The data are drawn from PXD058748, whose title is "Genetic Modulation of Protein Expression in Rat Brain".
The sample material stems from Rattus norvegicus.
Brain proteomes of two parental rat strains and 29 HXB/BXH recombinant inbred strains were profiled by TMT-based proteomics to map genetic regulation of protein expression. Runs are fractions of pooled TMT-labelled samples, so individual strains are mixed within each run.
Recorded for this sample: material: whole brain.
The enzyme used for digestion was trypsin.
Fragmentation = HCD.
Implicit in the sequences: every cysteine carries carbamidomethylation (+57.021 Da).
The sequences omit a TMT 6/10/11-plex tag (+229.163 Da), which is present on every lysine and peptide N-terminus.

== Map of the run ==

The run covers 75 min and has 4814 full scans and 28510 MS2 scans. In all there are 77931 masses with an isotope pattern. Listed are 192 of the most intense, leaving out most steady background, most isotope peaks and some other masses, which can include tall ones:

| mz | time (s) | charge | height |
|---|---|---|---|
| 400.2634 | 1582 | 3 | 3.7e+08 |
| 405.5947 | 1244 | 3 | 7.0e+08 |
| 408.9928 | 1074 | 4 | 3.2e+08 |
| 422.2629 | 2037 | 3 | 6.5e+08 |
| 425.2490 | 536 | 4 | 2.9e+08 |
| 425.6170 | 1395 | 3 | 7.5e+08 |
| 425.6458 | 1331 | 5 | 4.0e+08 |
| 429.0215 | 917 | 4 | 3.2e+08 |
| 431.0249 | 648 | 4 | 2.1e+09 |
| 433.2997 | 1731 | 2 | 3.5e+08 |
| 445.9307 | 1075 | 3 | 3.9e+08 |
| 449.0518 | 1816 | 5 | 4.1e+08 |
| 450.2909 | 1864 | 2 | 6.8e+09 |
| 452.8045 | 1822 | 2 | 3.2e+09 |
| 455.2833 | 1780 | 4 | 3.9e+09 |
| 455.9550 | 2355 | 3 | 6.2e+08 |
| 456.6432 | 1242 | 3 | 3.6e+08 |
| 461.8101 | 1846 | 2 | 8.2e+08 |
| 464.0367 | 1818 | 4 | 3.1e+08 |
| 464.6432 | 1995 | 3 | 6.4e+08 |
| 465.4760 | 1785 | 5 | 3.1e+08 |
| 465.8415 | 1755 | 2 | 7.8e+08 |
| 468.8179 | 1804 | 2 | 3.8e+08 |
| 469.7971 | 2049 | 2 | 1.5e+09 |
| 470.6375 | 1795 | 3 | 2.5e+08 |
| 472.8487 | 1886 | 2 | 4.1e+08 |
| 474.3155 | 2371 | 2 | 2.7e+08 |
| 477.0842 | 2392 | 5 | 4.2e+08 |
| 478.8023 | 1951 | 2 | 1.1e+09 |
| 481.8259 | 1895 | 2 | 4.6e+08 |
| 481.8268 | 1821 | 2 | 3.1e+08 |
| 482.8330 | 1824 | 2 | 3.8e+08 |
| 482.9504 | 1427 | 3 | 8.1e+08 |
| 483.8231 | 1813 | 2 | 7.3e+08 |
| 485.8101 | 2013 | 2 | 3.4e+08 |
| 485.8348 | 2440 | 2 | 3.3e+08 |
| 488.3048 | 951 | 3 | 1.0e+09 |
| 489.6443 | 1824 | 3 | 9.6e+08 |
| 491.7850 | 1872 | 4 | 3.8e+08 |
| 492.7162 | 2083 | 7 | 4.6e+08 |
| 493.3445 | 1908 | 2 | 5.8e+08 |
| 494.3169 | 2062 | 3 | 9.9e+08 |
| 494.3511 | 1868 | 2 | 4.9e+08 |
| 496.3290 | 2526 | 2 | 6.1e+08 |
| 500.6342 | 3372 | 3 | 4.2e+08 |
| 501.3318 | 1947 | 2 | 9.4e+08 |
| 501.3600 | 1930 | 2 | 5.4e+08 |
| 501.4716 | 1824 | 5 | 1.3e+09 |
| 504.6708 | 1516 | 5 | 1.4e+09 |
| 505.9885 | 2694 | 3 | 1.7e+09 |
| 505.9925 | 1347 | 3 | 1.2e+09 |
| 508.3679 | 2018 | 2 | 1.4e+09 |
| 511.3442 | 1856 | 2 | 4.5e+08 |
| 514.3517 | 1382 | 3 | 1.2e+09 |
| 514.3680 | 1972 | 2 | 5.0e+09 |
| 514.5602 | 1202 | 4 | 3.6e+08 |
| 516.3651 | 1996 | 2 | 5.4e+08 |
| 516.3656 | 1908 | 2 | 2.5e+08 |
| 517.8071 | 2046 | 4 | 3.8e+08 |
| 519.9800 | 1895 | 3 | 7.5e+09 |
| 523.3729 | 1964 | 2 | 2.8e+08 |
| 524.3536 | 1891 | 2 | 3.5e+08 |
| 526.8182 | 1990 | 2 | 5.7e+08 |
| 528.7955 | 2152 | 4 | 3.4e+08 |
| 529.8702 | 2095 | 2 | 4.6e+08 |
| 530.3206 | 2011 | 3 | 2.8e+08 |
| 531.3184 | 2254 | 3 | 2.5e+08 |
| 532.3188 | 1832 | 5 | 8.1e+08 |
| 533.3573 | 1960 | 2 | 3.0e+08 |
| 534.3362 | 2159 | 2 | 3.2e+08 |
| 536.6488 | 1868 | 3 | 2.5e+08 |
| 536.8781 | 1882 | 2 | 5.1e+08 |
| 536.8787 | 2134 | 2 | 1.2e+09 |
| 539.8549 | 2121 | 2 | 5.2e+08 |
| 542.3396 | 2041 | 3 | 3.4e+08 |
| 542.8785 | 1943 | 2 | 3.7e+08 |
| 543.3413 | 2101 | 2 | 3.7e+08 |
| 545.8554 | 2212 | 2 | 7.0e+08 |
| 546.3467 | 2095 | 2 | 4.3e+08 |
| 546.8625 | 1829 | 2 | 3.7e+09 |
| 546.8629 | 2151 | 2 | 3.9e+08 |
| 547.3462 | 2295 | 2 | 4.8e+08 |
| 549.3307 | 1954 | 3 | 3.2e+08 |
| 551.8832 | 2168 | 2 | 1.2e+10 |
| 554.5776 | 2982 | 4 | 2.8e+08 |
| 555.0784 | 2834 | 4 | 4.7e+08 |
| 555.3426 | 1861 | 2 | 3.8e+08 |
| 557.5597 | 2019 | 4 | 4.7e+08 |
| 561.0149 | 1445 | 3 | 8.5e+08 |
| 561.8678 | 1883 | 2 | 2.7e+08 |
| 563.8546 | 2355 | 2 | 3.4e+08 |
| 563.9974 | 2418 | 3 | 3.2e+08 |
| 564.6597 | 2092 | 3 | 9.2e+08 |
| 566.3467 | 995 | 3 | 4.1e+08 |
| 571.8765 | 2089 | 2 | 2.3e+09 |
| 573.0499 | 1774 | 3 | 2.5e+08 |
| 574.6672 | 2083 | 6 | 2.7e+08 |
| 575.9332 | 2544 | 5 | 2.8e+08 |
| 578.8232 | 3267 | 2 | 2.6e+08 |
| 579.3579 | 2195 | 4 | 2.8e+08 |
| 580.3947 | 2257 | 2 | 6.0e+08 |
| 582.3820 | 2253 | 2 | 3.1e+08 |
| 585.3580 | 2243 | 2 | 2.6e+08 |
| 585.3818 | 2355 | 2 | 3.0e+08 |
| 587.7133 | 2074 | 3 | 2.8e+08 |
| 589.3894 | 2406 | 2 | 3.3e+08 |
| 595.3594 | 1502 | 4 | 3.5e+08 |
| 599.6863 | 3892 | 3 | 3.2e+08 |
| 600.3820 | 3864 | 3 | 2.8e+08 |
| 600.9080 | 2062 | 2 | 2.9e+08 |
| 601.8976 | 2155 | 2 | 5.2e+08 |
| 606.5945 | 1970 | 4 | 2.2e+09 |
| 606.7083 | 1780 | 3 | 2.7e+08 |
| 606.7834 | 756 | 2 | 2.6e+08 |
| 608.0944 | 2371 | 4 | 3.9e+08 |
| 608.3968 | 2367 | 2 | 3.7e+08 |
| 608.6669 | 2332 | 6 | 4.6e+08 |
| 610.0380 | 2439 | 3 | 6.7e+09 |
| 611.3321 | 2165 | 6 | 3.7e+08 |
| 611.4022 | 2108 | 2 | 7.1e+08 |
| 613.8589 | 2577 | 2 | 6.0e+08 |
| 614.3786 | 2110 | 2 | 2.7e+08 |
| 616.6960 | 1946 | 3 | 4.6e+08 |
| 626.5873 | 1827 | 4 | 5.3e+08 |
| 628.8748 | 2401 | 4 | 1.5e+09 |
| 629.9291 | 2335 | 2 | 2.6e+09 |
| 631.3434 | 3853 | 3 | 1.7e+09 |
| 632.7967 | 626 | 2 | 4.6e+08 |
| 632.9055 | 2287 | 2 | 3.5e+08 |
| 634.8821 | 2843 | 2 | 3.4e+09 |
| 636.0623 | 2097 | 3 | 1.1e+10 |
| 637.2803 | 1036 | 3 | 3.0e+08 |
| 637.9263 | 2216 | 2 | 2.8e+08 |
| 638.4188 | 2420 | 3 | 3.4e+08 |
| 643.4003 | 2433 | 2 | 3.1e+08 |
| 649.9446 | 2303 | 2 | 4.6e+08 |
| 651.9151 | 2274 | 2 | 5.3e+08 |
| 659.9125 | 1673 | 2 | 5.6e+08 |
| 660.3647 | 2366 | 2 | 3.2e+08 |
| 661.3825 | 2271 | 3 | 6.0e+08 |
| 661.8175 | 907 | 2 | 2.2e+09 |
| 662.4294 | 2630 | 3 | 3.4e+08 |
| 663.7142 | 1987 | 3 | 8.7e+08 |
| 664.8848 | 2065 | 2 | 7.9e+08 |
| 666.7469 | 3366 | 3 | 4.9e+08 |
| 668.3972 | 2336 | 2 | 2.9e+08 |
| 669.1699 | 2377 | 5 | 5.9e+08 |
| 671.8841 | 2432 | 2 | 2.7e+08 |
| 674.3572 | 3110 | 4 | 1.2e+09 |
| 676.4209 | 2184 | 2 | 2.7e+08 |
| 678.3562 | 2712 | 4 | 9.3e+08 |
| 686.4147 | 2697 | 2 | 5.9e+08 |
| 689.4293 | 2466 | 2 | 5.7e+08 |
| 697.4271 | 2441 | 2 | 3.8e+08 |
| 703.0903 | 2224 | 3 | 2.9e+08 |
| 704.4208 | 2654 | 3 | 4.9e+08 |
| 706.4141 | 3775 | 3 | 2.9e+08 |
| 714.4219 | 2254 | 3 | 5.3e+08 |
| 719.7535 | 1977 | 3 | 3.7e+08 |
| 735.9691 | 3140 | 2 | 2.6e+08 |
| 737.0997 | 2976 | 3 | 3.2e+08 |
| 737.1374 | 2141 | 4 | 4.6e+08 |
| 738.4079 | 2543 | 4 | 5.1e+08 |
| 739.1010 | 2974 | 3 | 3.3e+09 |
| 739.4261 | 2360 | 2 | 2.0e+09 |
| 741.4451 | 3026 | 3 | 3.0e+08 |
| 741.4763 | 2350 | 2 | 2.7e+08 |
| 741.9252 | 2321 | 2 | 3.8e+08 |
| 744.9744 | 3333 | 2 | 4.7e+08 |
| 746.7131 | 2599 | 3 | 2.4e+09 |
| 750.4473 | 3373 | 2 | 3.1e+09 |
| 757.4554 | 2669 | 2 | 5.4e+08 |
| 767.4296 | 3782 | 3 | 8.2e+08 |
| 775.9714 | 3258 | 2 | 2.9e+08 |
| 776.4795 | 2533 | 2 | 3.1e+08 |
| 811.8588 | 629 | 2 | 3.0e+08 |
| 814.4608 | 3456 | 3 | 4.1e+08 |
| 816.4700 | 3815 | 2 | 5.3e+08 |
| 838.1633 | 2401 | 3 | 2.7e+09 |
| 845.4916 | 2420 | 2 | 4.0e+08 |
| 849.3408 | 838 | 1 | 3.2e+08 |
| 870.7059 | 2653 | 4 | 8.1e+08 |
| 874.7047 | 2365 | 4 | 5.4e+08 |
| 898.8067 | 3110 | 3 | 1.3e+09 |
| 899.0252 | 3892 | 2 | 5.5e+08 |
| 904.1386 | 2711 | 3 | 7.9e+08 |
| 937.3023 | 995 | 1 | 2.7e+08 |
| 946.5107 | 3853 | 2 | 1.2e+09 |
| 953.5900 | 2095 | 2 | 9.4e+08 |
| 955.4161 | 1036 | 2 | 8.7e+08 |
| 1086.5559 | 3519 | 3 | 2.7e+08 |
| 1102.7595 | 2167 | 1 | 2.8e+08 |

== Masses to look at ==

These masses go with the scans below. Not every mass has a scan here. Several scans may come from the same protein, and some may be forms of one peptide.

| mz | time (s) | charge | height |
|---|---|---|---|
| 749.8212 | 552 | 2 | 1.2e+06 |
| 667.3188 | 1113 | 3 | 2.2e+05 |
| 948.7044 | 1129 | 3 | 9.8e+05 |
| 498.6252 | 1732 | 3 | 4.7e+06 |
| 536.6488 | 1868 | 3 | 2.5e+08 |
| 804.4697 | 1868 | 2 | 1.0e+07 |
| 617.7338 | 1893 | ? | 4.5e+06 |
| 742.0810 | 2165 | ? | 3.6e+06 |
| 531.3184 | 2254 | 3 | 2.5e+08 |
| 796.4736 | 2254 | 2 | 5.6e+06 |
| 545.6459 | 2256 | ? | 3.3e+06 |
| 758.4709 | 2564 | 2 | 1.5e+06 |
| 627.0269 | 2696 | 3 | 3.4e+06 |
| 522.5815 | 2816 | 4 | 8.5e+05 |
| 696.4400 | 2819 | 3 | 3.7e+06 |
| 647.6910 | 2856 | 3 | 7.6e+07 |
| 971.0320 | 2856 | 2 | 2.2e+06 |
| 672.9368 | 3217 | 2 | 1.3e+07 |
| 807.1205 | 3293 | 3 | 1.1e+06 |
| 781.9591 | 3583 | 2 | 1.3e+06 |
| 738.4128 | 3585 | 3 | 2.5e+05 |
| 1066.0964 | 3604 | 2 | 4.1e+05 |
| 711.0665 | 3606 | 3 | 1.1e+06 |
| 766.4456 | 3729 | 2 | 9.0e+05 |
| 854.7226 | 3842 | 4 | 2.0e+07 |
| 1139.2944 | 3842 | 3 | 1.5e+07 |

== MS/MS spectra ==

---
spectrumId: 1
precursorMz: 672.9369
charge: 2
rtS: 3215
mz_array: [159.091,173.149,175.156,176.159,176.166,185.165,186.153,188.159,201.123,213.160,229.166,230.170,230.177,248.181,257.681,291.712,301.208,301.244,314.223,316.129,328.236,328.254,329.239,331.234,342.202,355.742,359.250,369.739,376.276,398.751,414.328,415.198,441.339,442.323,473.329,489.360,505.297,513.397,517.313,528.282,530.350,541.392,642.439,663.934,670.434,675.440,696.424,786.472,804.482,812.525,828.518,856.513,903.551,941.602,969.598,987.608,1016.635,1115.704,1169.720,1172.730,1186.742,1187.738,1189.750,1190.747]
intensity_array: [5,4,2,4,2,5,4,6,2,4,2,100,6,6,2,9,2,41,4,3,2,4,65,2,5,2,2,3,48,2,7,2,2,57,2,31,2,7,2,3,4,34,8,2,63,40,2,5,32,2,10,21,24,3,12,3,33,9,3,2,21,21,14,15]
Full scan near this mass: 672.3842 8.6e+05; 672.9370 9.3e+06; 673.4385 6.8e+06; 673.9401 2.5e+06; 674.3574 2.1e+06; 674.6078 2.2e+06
Leading candidate: VLVEWLK 0.99
Protein: Protein farnesyltransferase/geranylgeranyltransferase type-1 subunit alpha (Fnta, Q04631)
Matched peaks: 230.170 -> whole tag | 329.239 -> b1 | 670.434 -> b4 | 442.323 -> b2 | 376.276 -> y1 | 301.244 -> a1 | 675.440 -> y3 | 541.392 -> b3 | 1016.635 -> y6 | 804.482 -> y4 | 489.360 -> y2 | 903.551 -> y5 | 856.513 -> b5 | 969.598 -> b6 | 828.518 -> a5 | 642.439 -> a4 | 414.328 -> a2 | 513.397 -> a3 | 786.472 -> y4-H2O | 342.202 -> internal-LVE | 159.091 -> immonium W | 185.165 -> internal-LV-CO | 213.160 -> internal-LV | 528.282 -> internal-LVEW | 316.129 -> internal-EW | 941.602 -> a6 | 663.934 -> precursor-H2O(2+) | 415.198 -> internal-VEW | 359.250 -> y1-NH3

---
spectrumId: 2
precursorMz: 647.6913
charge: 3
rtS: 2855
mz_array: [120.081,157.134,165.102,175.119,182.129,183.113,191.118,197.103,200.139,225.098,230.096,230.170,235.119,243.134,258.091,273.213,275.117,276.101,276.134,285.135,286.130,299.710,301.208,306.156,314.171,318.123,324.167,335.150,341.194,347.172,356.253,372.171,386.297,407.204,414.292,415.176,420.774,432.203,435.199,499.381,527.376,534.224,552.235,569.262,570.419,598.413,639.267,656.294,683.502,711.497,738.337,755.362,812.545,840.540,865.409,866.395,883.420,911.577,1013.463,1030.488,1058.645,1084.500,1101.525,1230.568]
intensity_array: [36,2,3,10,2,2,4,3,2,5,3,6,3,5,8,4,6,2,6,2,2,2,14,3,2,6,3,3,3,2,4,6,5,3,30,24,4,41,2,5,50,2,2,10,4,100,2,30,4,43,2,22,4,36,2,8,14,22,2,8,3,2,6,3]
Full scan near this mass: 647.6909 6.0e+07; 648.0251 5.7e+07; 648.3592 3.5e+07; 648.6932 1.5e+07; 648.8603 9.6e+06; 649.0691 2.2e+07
Leading candidate: ALLALEAFQVSHPCR 0.99
Protein: Maleylacetoacetate isomerase (Gstz1, P57113)
Matched peaks: 598.413 -> b4 | 527.376 -> b3 | 711.497 -> b5 | 432.203 -> y3 | 840.540 -> b6 | 120.081 -> immonium F | 656.294 -> y5 | 414.292 -> b2 | 415.176 -> y3-NH3 | 911.577 -> b7 | 755.362 -> y6 | 301.208 -> b1 | 883.420 -> y7 | 175.119 -> y1 | 569.262 -> y4 | 1030.488 -> y8 | 258.091 -> internal-PC | 866.395 -> y7-NH3 | 230.170 -> whole tag | 276.134 -> internal-FQ | 318.123 -> y2-NH3 | 1101.525 -> y9 | 225.098 -> internal-SH | 243.134 -> internal-LE | 386.297 -> a2 | 499.381 -> a3 | 812.545 -> a6 | 570.419 -> a4 | 683.502 -> a5 | 273.213 -> a1 | 235.119 -> internal-HP | 230.096 -> internal-PC-CO | 1058.645 -> b8 | 197.103 -> internal-SH-CO | 335.150 -> y2 | 324.167 -> internal-VSH | 1230.568 -> y10 | 306.156 -> internal-VSH-H2O | 639.267 -> y5-NH3 | 314.171 -> internal-ALE | 285.135 -> y4(2+) | 552.235 -> y4-NH3 | 738.337 -> y6-NH3 | 865.409 -> y7-H2O | 347.172 -> internal-AFQ | 1084.500 -> y9-NH3 | 1013.463 -> y8-NH3

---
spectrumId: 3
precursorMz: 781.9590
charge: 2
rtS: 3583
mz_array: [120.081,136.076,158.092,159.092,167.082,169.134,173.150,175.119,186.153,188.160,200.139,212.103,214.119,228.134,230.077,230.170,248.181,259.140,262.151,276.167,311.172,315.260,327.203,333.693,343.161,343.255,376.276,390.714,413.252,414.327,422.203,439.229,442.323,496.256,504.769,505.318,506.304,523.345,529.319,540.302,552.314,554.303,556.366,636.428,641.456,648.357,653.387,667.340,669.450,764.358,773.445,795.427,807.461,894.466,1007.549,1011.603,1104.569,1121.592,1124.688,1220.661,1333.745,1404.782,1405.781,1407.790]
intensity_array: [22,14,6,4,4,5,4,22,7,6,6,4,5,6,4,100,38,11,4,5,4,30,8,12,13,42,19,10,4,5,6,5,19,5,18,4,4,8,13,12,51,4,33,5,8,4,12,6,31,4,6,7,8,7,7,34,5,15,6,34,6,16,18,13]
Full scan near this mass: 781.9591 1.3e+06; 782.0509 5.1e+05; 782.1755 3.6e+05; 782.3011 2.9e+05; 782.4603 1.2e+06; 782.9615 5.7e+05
Leading candidate: IVNLLNDLYTR 0.99
Protein: Guanylate cyclase soluble subunit beta-1 (Gucy1b1, P20595)
Matched peaks: 230.170 -> whole tag | 552.314 -> y4 | 343.255 -> b1 | 1220.661 -> y10 | 1011.603 -> b7 | 556.366 -> b3 | 669.450 -> b4 | 315.260 -> a1 | 175.119 -> y1 | 442.323 -> b2 | 1121.592 -> y9 | 136.076 -> immonium Y | 343.161 -> internal-LND | 259.140 -> y2-NH3 | 641.456 -> a4 | 327.203 -> internal-VNL | 894.466 -> y7 | 1007.549 -> y8 | 773.445 -> precursor-NH3(2+) | 158.092 -> y1-NH3 | 1124.688 -> b8 | 667.340 -> y5 | 422.203 -> y3-NH3 | 200.139 -> internal-NL-CO | 228.134 -> internal-NL | 214.119 -> internal-VN | 1104.569 -> y9-NH3 | 439.229 -> y3 | 276.167 -> y2 | 414.327 -> a2 | 764.358 -> y6-NH3 | 230.077 -> internal-ND

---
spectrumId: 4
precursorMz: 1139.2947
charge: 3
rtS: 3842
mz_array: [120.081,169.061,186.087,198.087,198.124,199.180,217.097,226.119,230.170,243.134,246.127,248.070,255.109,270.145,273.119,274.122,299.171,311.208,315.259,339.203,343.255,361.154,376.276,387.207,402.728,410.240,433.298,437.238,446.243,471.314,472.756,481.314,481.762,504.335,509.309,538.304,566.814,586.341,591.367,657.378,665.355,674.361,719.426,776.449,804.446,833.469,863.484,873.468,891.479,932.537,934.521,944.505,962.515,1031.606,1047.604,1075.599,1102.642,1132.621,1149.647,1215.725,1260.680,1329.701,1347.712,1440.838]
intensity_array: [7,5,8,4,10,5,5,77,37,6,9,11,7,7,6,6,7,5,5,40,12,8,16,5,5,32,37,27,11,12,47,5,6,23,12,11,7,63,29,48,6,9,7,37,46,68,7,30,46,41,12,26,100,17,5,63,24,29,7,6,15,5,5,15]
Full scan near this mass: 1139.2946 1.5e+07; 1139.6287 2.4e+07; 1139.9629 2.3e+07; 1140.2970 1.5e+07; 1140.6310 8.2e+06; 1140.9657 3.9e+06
Leading candidate: LQDAFSALGQSCLLELPQIAVVGGQSAGK 0.99
Protein: Dynamin-3 (Dnm3, Q08877)
Matched peaks: 962.515 -> b7 | 226.119 -> internal-PQ | 833.469 -> y7 | 1075.599 -> b8 | 586.341 -> b3 | 657.378 -> b4 | 804.446 -> b5 | 891.479 -> b6 | 932.537 -> y8 | 339.203 -> internal-LPQ | 776.449 -> y6 | 433.298 -> y2 | 230.170 -> whole tag | 410.240 -> internal-PQIA | 873.468 -> b6-H2O | 591.367 -> y4 | 1132.621 -> b9 | 944.505 -> b7-H2O | 1102.642 -> y10 | 504.335 -> y3 | 1031.606 -> y9 | 376.276 -> y1 | 1260.680 -> b10 | 1440.838 -> y13 | 343.255 -> b1 | 471.314 -> b2 | 509.309 -> internal-PQIAV | 934.521 -> a7 | 248.070 -> internal-SC | 198.124 -> internal-PQ-CO | 246.127 -> internal-CL-CO | 361.154 -> internal-SCL | 186.087 -> internal-GQ | 719.426 -> y5 | 863.484 -> a6 | 255.109 -> internal-GQS-H2O | 299.171 -> internal-LGQ | 120.081 -> immonium F | 243.134 -> internal-LE | 274.122 -> internal-CL | 273.119 -> internal-GQS | 1215.725 -> y11 | 315.259 -> a1 | 1347.712 -> b11 | 1047.604 -> a8 | 1329.701 -> b11-H2O | 387.207 -> internal-CLL

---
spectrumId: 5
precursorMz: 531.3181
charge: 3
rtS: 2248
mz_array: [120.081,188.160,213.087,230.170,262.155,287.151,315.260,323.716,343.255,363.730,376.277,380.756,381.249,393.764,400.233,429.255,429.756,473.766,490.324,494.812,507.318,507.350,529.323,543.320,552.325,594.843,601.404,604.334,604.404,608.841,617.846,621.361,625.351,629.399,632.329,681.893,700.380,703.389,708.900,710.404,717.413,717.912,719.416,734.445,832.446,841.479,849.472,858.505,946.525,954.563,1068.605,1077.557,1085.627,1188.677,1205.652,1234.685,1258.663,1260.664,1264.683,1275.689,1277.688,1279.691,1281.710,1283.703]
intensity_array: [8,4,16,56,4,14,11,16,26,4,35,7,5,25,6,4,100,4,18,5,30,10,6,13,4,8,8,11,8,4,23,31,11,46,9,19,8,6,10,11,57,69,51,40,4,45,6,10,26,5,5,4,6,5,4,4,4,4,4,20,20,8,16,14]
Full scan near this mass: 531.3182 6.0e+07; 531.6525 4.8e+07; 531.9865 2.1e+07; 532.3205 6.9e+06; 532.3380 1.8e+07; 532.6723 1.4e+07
Leading candidate: LFRPDLNMK 0.99
Protein: Branched-chain-amino-acid aminotransferase, cytosolic (Bcat1, P54690)
Matched peaks: 429.756 -> b5(2+) | 717.413 -> y4-NH3 | 230.170 -> whole tag | 629.399 -> b3-NH3 | 841.479 -> b5-NH3 | 734.445 -> y4 | 376.277 -> y1 | 621.361 -> y3 | 507.318 -> y2 | 343.255 -> b1 | 946.525 -> y6 | 490.324 -> b2 | 213.087 -> internal-PD | 323.716 -> b3(2+) | 543.320 -> b7(2+) | 604.334 -> y3-NH3 | 315.260 -> a1 | 625.351 -> y8(2+) | 858.505 -> b5 | 120.081 -> immonium F | 849.472 -> y5 | 1085.627 -> b7 | 954.563 -> b6-NH3 | 1068.605 -> b7-NH3 | 832.446 -> y5-NH3 | 608.841 -> b8(2+) | 363.730 -> b4-NH3(2+) | 473.766 -> y6(2+)

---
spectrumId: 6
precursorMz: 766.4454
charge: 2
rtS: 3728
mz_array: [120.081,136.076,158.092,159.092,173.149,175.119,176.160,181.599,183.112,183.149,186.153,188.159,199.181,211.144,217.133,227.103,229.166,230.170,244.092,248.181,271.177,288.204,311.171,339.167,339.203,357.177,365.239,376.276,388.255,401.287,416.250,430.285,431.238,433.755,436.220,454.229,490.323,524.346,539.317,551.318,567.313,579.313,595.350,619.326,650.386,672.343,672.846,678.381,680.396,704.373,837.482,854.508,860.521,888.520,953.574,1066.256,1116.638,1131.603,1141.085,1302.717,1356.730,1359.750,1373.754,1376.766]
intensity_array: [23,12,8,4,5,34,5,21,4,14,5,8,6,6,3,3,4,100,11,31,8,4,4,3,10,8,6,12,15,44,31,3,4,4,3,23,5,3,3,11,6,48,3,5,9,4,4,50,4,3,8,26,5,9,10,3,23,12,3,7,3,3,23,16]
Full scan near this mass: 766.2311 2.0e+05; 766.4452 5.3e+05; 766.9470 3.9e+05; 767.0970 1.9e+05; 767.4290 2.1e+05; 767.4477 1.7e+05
Leading candidate: WYVPIQDLLR 0.99
Protein: Phosphatidylinositol-glycan-specific phospholipase D (Gpld1, Q8R2H5)
Matched peaks: 230.170 -> whole tag | 678.381 -> b3 | 579.313 -> b2 | 401.287 -> y3 | 175.119 -> y1 | 416.250 -> b1 | 854.508 -> y7 | 1116.638 -> y9 | 454.229 -> internal-PIQD | 388.255 -> a1 | 183.149 -> internal-PI-CO | 136.076 -> immonium Y | 1131.603 -> b7 | 244.092 -> internal-QD | 551.318 -> a2 | 953.574 -> y8 | 339.203 -> internal-PIQ | 650.386 -> a3 | 888.520 -> b5 | 271.177 -> y2-NH3 | 357.177 -> internal-IQD | 837.482 -> y7-NH3 | 158.092 -> y1-NH3 | 567.313 -> internal-PIQDL | 211.144 -> internal-PI | 860.521 -> a5 | 680.396 -> internal-PIQDLL | 159.092 -> immonium W | 288.204 -> y2

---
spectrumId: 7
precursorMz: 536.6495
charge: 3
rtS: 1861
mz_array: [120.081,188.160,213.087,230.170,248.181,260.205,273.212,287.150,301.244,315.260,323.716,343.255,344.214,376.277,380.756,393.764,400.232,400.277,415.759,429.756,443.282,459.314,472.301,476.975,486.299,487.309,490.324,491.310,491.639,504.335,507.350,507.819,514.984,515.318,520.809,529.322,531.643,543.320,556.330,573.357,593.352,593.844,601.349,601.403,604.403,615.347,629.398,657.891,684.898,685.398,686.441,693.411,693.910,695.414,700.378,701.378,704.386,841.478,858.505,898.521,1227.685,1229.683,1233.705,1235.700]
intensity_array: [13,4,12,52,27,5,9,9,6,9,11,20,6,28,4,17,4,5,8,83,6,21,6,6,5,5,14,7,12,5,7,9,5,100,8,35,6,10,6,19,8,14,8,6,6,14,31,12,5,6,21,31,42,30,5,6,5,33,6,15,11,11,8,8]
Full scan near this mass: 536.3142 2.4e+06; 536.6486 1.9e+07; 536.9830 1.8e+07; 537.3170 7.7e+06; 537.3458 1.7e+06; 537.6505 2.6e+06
Against scan 5, the neutral mass is about 15.99 Da heavier. The peaks in common include that scan's b1, b2, b3(2+), b5, b5(2+), b7(2+) and y1.
Leading candidate: LFRPDLNM(ox)K 0.99
Protein: Branched-chain-amino-acid aminotransferase, cytosolic (Bcat1, P54690)
Matched peaks: 515.318 -> precursor-CH4SO(3+) | 429.756 -> b5(2+) | 230.170 -> whole tag | 841.478 -> b5-NH3 | 629.398 -> b3-NH3 | 376.277 -> y1 | 686.441 -> y4-CH4SO | 459.314 -> y2-CH4SO | 343.255 -> b1 | 573.357 -> y3-CH4SO | 898.521 -> y6-CH4SO | 490.324 -> b2 | 120.081 -> immonium F | 323.716 -> b3(2+) | 543.320 -> b7(2+) | 315.260 -> a1 | 858.505 -> b5 | 486.299 -> b6(2+)

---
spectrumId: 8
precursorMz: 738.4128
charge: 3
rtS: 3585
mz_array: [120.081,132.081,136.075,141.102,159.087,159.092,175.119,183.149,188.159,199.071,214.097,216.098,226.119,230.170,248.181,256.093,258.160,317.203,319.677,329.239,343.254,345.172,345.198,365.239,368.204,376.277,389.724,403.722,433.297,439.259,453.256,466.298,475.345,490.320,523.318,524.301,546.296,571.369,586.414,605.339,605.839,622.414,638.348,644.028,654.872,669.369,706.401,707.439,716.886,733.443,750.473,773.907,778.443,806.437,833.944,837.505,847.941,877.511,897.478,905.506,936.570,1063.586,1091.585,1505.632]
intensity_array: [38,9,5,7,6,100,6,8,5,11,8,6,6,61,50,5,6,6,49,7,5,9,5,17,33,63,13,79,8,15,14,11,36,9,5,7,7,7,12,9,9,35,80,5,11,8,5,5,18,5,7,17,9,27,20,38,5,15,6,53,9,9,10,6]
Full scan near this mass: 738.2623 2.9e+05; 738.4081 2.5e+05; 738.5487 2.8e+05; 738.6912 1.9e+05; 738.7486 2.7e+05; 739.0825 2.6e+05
Leading candidate: VHGDPAVWWVSQFVK 0.99
Protein: Alpha-(1,6)-fucosyltransferase (Fut8, Q6EV76)
Matched peaks: 159.092 -> immonium W | 638.348 -> b4 | 403.722 -> b6(2+) | 376.277 -> y1 | 230.170 -> whole tag | 905.506 -> b7 | 319.677 -> b4(2+) | 120.081 -> immonium F | 837.505 -> y5 | 475.345 -> y2 | 622.414 -> y3 | 368.204 -> b5(2+) | 806.437 -> b6 | 877.511 -> a7 | 453.256 -> b7(2+) | 466.298 -> b2 | 654.872 -> y8(2+) | 1091.585 -> b8 | 1063.586 -> a8 | 936.570 -> y6 | 778.443 -> a6 | 546.296 -> b8(2+) | 750.473 -> y4 | 329.239 -> b1 | 216.098 -> internal-SQ | 523.318 -> b3 | 733.443 -> y4-NH3

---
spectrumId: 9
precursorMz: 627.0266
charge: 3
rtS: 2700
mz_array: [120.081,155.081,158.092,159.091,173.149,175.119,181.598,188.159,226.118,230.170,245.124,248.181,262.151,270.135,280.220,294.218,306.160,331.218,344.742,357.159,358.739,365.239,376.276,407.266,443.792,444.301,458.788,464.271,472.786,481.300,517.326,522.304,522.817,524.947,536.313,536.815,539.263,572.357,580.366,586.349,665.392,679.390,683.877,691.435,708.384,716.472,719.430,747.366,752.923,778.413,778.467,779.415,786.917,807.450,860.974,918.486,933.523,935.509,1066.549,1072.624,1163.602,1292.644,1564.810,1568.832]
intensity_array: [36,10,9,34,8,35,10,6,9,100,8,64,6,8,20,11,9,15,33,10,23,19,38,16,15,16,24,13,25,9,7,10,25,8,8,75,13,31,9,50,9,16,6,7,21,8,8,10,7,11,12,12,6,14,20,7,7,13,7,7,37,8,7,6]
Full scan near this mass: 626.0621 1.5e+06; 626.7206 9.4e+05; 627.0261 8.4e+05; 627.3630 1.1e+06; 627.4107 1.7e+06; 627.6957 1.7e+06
Leading candidate: KEPMQVWFLSR 0.99
Protein: Guanylate cyclase soluble subunit beta-1 (Gucy1b1, P20595)
Matched peaks: 230.170 -> whole tag | 536.815 -> b5(2+) | 586.349 -> b6(2+) | 1163.602 -> y9 | 120.081 -> immonium F | 175.119 -> y1 | 159.091 -> immonium W | 472.786 -> b4(2+) | 358.739 -> b2(2+) | 708.384 -> y5 | 407.266 -> b3(2+) | 679.390 -> b7(2+) | 807.450 -> y6 | 935.509 -> y7 | 464.271 -> b4-NH3(2+) | 294.218 -> b1(2+) | 522.304 -> y4 | 357.159 -> internal-PMQ | 158.092 -> y1-NH3 | 716.472 -> b2 | 245.124 -> y2-NH3 | 1292.644 -> y10 | 752.923 -> b8(2+) | 1066.549 -> y8 | 918.486 -> y7-NH3 | 1072.624 -> b5 | 262.151 -> y2

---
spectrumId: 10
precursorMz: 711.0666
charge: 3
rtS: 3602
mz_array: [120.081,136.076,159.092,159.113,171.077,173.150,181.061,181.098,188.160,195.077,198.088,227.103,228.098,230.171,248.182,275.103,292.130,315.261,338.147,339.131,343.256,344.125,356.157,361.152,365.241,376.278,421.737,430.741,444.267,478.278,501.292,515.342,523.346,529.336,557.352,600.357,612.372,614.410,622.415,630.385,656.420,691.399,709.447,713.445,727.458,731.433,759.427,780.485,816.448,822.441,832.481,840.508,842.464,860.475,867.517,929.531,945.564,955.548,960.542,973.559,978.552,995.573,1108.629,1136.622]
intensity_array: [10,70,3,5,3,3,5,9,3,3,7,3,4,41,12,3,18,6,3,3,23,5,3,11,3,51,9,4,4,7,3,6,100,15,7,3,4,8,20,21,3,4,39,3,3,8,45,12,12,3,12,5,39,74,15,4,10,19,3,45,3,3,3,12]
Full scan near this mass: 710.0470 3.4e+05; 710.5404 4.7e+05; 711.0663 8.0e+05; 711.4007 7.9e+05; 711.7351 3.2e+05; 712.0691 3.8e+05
Leading candidate: LWTETIYQSASVFK 0.99
Protein: SEC14-like protein 1 (Sec14l1, A6HL08)
Matched peaks: 523.346 -> y2 | 860.475 -> b5 | 136.076 -> immonium Y | 376.278 -> y1 | 759.427 -> b4 | 973.559 -> b6 | 230.171 -> whole tag | 842.464 -> b5-H2O | 709.447 -> y4 | 343.256 -> b1 | 630.385 -> b3 | 622.415 -> y3 | 955.548 -> b6-H2O | 292.130 -> internal-YQ | 867.517 -> y6 | 529.336 -> b2 | 780.485 -> y5 | 832.481 -> a5 | 1136.622 -> b7 | 120.081 -> immonium F | 945.564 -> a6 | 731.433 -> a4 | 315.261 -> a1 | 612.372 -> b3-H2O | 995.573 -> y7 | 1108.629 -> a7 | 978.552 -> y7-NH3 | 159.092 -> immonium W

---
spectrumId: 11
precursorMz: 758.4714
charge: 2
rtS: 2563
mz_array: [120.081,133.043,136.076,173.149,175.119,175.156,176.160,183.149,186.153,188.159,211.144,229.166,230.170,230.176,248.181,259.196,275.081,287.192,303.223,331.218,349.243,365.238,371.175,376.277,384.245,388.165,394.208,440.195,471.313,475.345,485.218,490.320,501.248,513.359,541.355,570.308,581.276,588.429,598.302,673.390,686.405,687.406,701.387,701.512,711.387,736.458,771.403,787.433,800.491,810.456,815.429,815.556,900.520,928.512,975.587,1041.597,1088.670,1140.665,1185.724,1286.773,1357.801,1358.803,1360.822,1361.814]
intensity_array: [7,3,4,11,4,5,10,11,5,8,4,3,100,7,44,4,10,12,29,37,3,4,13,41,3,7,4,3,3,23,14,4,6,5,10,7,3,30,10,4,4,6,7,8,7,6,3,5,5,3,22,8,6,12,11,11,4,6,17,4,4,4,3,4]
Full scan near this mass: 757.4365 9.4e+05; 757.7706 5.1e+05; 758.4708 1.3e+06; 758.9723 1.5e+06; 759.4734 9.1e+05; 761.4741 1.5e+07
Leading candidate: TPLCNILVK 0.99
Protein: Protein C-mannosyl-transferase DPY19L1 (Dpy19l1, D4AD75)
Matched peaks: 230.170 -> whole tag | 376.277 -> y1 | 331.218 -> b1 | 588.429 -> y3 | 303.223 -> a1 | 475.345 -> y2 | 815.429 -> b5 | 1185.724 -> y8 | 485.218 -> internal-PLCN | 371.175 -> internal-PLC | 928.512 -> b6 | 975.587 -> y6 | 1041.597 -> b7 | 183.149 -> internal-PL-CO | 275.081 -> internal-CN | 598.302 -> internal-PLCNI | 541.355 -> b3 | 815.556 -> y5 | 701.512 -> y4 | 388.165 -> internal-LCN | 701.387 -> b4 | 711.387 -> internal-PLCNIL | 1140.665 -> b8 | 501.248 -> internal-LCNI | 900.520 -> a6 | 513.359 -> a3 | 787.433 -> a5 | 211.144 -> internal-PL | 673.390 -> a4 | 1088.670 -> y7 | 133.043 -> immonium C(cam)

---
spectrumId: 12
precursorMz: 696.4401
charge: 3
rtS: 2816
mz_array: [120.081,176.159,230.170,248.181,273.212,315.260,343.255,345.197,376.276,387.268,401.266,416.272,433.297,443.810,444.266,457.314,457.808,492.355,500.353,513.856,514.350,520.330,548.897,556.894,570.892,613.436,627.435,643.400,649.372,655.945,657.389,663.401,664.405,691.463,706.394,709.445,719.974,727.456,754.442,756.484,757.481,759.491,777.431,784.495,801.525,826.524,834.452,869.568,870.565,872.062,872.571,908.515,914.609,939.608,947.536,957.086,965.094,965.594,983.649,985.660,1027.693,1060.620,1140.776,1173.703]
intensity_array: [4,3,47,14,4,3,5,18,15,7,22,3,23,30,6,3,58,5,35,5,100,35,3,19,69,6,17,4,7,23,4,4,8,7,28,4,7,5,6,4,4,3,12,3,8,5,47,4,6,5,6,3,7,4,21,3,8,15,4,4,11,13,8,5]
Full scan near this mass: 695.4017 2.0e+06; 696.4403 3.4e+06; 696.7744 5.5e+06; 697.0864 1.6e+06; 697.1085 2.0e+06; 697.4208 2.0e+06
Leading candidate: DVKLLLLGAGESGK 0.99
Protein: Guanine nucleotide-binding protein G(o) subunit alpha (Gnao1, P59215)
Matched peaks: 514.350 -> b5(2+) | 570.892 -> b6(2+) | 457.808 -> b4(2+) | 230.170 -> whole tag | 834.452 -> y7 | 520.330 -> y3 | 706.394 -> y5 | 655.945 -> b8(2+) | 433.297 -> y2 | 401.266 -> b3(2+) | 947.536 -> y8 | 345.197 -> b1 | 627.435 -> b7(2+) | 376.276 -> y1 | 1060.620 -> y9 | 777.431 -> y6 | 1027.693 -> b5 | 1140.776 -> b6 | 801.525 -> b3 | 649.372 -> y4 | 914.609 -> b4 | 691.463 -> b9(2+) | 719.974 -> b10(2+) | 444.266 -> b2 | 872.571 -> y13(2+)+i | 1173.703 -> y10 | 872.062 -> y13(2+) | 784.495 -> b11(2+) | 416.272 -> a2
Likely also present: TPLVSVLLEGPPHSGK, charge 3, m/z 697.09; its peaks: 657.389 -> y4 | 727.456 -> b5 | 754.442 -> y5 | 826.524 -> b6 | 908.515 -> y7 | 939.608 -> b7

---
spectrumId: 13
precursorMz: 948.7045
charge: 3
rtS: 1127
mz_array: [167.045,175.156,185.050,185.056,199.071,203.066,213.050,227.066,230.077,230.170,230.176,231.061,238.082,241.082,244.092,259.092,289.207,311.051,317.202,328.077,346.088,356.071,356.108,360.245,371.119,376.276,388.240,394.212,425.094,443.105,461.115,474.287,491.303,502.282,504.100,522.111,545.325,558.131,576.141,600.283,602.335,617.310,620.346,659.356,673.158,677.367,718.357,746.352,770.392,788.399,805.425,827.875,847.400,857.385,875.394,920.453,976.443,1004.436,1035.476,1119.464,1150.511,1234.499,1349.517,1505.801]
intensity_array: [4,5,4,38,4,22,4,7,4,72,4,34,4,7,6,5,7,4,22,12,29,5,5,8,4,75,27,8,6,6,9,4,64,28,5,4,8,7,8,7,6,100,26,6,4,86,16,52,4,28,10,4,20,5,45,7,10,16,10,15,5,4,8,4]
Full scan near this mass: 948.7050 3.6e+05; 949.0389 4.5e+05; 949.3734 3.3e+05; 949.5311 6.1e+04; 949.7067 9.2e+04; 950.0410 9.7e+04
Leading candidate: SANDEEEDDDDDDDDDQGEDK 0.99
Protein: Family with sequence similarity 171, member A1 (Fam171a1, A0ABK0M7I5)
Matched peaks: 617.310 -> b4 | 677.367 -> y4 | 376.276 -> y1 | 230.170 -> whole tag | 491.303 -> y2 | 746.352 -> b5 | 875.394 -> b6 | 231.061 -> internal-DD | 346.088 -> internal-DDD | 788.399 -> y5-NH3 | 502.282 -> b3 | 388.240 -> b2 | 620.346 -> y3 | 317.202 -> b1 | 203.066 -> internal-DD-CO | 847.400 -> a6 | 1004.436 -> b7 | 718.357 -> a5 | 1119.464 -> b8 | 1035.476 -> y7 | 976.443 -> a7 | 805.425 -> y5 | 461.115 -> internal-DDDD | 360.245 -> a2 | 1349.517 -> b10 | 394.212 -> y5-H2O(2+) | 920.453 -> y6 | 600.283 -> b4-NH3 | 241.082 -> internal-EE-H2O | 289.207 -> a1 | 244.092 -> internal-DQ | 659.356 -> y4-H2O | 602.335 -> y3-H2O | 259.092 -> internal-EE | 1150.511 -> y8 | 857.385 -> b6-H2O | 1234.499 -> b9 | 474.287 -> a3 | 230.077 -> internal-ND

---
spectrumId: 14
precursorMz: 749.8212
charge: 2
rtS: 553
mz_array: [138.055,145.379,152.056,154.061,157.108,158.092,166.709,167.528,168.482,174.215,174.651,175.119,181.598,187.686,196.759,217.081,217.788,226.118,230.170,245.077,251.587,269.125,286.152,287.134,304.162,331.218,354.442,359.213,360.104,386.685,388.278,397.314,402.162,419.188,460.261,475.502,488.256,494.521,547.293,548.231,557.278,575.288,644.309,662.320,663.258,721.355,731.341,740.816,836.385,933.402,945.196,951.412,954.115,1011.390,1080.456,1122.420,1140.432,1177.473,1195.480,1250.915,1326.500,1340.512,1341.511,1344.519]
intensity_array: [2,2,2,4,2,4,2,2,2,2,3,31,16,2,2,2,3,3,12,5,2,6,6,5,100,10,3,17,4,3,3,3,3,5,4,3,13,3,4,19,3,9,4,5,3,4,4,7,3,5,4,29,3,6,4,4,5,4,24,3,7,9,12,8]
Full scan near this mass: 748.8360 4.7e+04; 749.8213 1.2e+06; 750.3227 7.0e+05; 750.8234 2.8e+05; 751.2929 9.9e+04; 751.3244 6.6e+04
Leading candidate: EESSSSDEDER 0.99
Protein: E3 ubiquitin-protein ligase KCMF1 (Kcmf1, A0A0G2JX46)
Matched peaks: 304.162 -> y2 | 175.119 -> y1 | 951.412 -> b7 | 1195.480 -> b9 | 548.231 -> y4 | 359.213 -> b1 | 488.256 -> b2 | 230.170 -> whole tag | 331.218 -> a1 | 575.288 -> b3 | 740.816 -> precursor-H2O(2+) | 1011.390 -> y9 | 286.152 -> y2-H2O | 287.134 -> y2-NH3 | 245.077 -> internal-DE | 662.320 -> b4 | 1140.432 -> y10 | 933.402 -> b7-H2O | 419.188 -> y3 | 731.341 -> b5-H2O | 360.104 -> internal-DED | 644.309 -> b4-H2O | 1177.473 -> b9-H2O | 158.092 -> y1-NH3 | 1122.420 -> y10-H2O | 1080.456 -> b8 | 547.293 -> a3 | 460.261 -> a2 | 663.258 -> y5 | 836.385 -> b6 | 402.162 -> y3-NH3 | 557.278 -> b3-H2O | 217.081 -> internal-ES | 157.108 -> y1-H2O

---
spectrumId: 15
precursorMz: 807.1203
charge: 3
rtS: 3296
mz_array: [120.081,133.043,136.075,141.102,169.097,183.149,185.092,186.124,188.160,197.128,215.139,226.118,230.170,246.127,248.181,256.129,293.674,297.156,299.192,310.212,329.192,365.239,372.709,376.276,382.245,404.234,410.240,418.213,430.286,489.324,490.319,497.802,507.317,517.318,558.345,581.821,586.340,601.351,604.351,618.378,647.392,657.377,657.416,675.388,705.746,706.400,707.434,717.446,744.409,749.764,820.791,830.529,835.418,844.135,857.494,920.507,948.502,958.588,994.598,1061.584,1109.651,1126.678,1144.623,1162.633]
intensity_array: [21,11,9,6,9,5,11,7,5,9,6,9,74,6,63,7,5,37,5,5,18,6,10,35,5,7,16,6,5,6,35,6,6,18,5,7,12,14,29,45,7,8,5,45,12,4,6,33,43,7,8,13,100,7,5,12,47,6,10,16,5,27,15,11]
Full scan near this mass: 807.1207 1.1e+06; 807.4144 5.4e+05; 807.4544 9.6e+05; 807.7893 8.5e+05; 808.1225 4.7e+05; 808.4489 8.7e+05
Leading candidate: SSLSACIITMPAQLVQNK 0.99
Protein: Elongator complex protein 4 (Elp4, F1M086)
Matched peaks: 835.418 -> b6 | 230.170 -> whole tag | 948.502 -> b7 | 675.388 -> b5 | 618.378 -> y3 | 297.156 -> internal-PAQ | 490.319 -> y2 | 376.276 -> y1 | 717.446 -> y4 | 604.351 -> b4 | 1126.678 -> y8 | 517.318 -> b3 | 1061.584 -> b8 | 410.240 -> internal-PAQL | 1144.623 -> b9-H2O | 601.351 -> y3-NH3 | 830.529 -> y5 | 920.507 -> a7 | 586.340 -> b4-H2O | 1162.633 -> b9 | 133.043 -> immonium C(cam) | 169.097 -> internal-PA | 197.128 -> internal-IT-H2O | 657.377 -> b5-H2O | 404.234 -> b2 | 647.392 -> a5 | 958.588 -> y6 | 215.139 -> internal-IT | 141.102 -> internal-PA-CO | 489.324 -> a3 | 1109.651 -> y8-NH3

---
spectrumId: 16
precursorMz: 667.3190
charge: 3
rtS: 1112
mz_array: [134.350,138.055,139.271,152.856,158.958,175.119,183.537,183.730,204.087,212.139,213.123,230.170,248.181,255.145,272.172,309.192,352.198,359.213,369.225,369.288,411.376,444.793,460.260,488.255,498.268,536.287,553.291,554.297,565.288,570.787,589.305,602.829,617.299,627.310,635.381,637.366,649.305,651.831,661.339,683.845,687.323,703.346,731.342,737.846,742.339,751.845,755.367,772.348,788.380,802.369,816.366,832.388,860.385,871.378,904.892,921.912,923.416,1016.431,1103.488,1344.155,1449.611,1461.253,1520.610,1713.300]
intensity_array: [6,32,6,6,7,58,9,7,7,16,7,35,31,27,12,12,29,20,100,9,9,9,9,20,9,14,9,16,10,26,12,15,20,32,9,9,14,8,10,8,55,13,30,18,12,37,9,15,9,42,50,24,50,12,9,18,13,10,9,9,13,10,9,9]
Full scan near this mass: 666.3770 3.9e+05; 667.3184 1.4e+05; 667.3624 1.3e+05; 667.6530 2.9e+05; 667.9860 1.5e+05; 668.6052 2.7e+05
Leading candidate: EEENEIREDEEPPR 0.99
Protein: E3 ubiquitin-protein ligase ZFP91 (Zfp91, F1MAJ8)
Matched peaks: 369.225 -> y3 | 175.119 -> y1 | 687.323 -> b9(2+) | 860.385 -> b5 | 816.366 -> b11(2+) | 751.845 -> b10(2+) | 230.170 -> whole tag | 627.310 -> y5 | 731.342 -> b4 | 352.198 -> y3-NH3 | 255.145 -> y2-NH3 | 570.787 -> y9(2+) | 832.388 -> a5 | 617.299 -> b3 | 488.255 -> b2 | 359.213 -> b1 | 703.346 -> a4 | 871.378 -> y7 | 742.339 -> y6 | 272.172 -> y2 | 589.305 -> a3 | 565.288 -> b7(2+) | 498.268 -> y4 | 460.260 -> a2

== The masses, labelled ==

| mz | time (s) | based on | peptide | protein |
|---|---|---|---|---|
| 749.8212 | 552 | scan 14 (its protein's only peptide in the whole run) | EESSSSDEDER | Kcmf1 (rests on one peptide) |
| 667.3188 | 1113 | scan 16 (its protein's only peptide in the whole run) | EEENEIREDEEPPR | Zfp91 (rests on one peptide) |
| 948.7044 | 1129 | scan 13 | SANDEEEDDDDDDDDDQGEDK | Fam171a1 |
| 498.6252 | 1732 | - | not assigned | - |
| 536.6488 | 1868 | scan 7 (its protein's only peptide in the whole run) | LFRPDLNM(ox)K | Bcat1 (rests on one peptide) |
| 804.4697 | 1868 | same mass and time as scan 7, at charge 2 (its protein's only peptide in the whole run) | LFRPDLNM(ox)K | Bcat1 (rests on one peptide) |
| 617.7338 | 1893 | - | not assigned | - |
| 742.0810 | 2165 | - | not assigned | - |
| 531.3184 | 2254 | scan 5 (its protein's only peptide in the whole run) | LFRPDLNMK | Bcat1 (rests on one peptide) |
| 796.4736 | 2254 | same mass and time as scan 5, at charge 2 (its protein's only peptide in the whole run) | LFRPDLNMK | Bcat1 (rests on one peptide) |
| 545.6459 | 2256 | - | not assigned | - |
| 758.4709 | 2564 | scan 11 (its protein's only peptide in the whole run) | TPLCNILVK | Dpy19l1 (rests on one peptide) |
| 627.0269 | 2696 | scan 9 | KEPMQVWFLSR | Gucy1b1 |
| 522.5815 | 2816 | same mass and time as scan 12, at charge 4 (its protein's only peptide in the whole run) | DVKLLLLGAGESGK | Gnao1 (rests on one peptide) |
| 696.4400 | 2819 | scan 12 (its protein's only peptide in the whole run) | DVKLLLLGAGESGK | Gnao1 (rests on one peptide) |
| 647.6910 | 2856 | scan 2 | ALLALEAFQVSHPCR | Gstz1 |
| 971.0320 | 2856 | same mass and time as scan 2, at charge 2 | ALLALEAFQVSHPCR | Gstz1 |
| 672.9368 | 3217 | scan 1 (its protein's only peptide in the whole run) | VLVEWLK | Fnta (rests on one peptide) |
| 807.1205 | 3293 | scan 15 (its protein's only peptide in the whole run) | SSLSACIITMPAQLVQNK | Elp4 (rests on one peptide) |
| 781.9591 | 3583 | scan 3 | IVNLLNDLYTR | Gucy1b1 |
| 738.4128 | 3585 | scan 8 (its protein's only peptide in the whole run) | VHGDPAVWWVSQFVK | Fut8 (rests on one peptide) |
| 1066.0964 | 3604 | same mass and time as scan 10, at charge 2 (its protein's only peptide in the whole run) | LWTETIYQSASVFK | Sec14l1 (rests on one peptide) |
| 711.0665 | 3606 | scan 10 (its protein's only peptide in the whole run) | LWTETIYQSASVFK | Sec14l1 (rests on one peptide) |
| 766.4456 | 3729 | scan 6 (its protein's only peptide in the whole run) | WYVPIQDLLR | Gpld1 (rests on one peptide) |
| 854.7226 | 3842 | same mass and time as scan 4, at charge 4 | LQDAFSALGQSCLLELPQIAVVGGQSAGK | Dnm3 |
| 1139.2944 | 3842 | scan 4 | LQDAFSALGQSCLLELPQIAVVGGQSAGK | Dnm3 |

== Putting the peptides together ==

- Scans 3 and 9: 2 peptides of Guanylate cyclase soluble subunit beta-1 (Gucy1b1, P20595). These scans cover residues 446-456 and 596-606 of its 619 residues.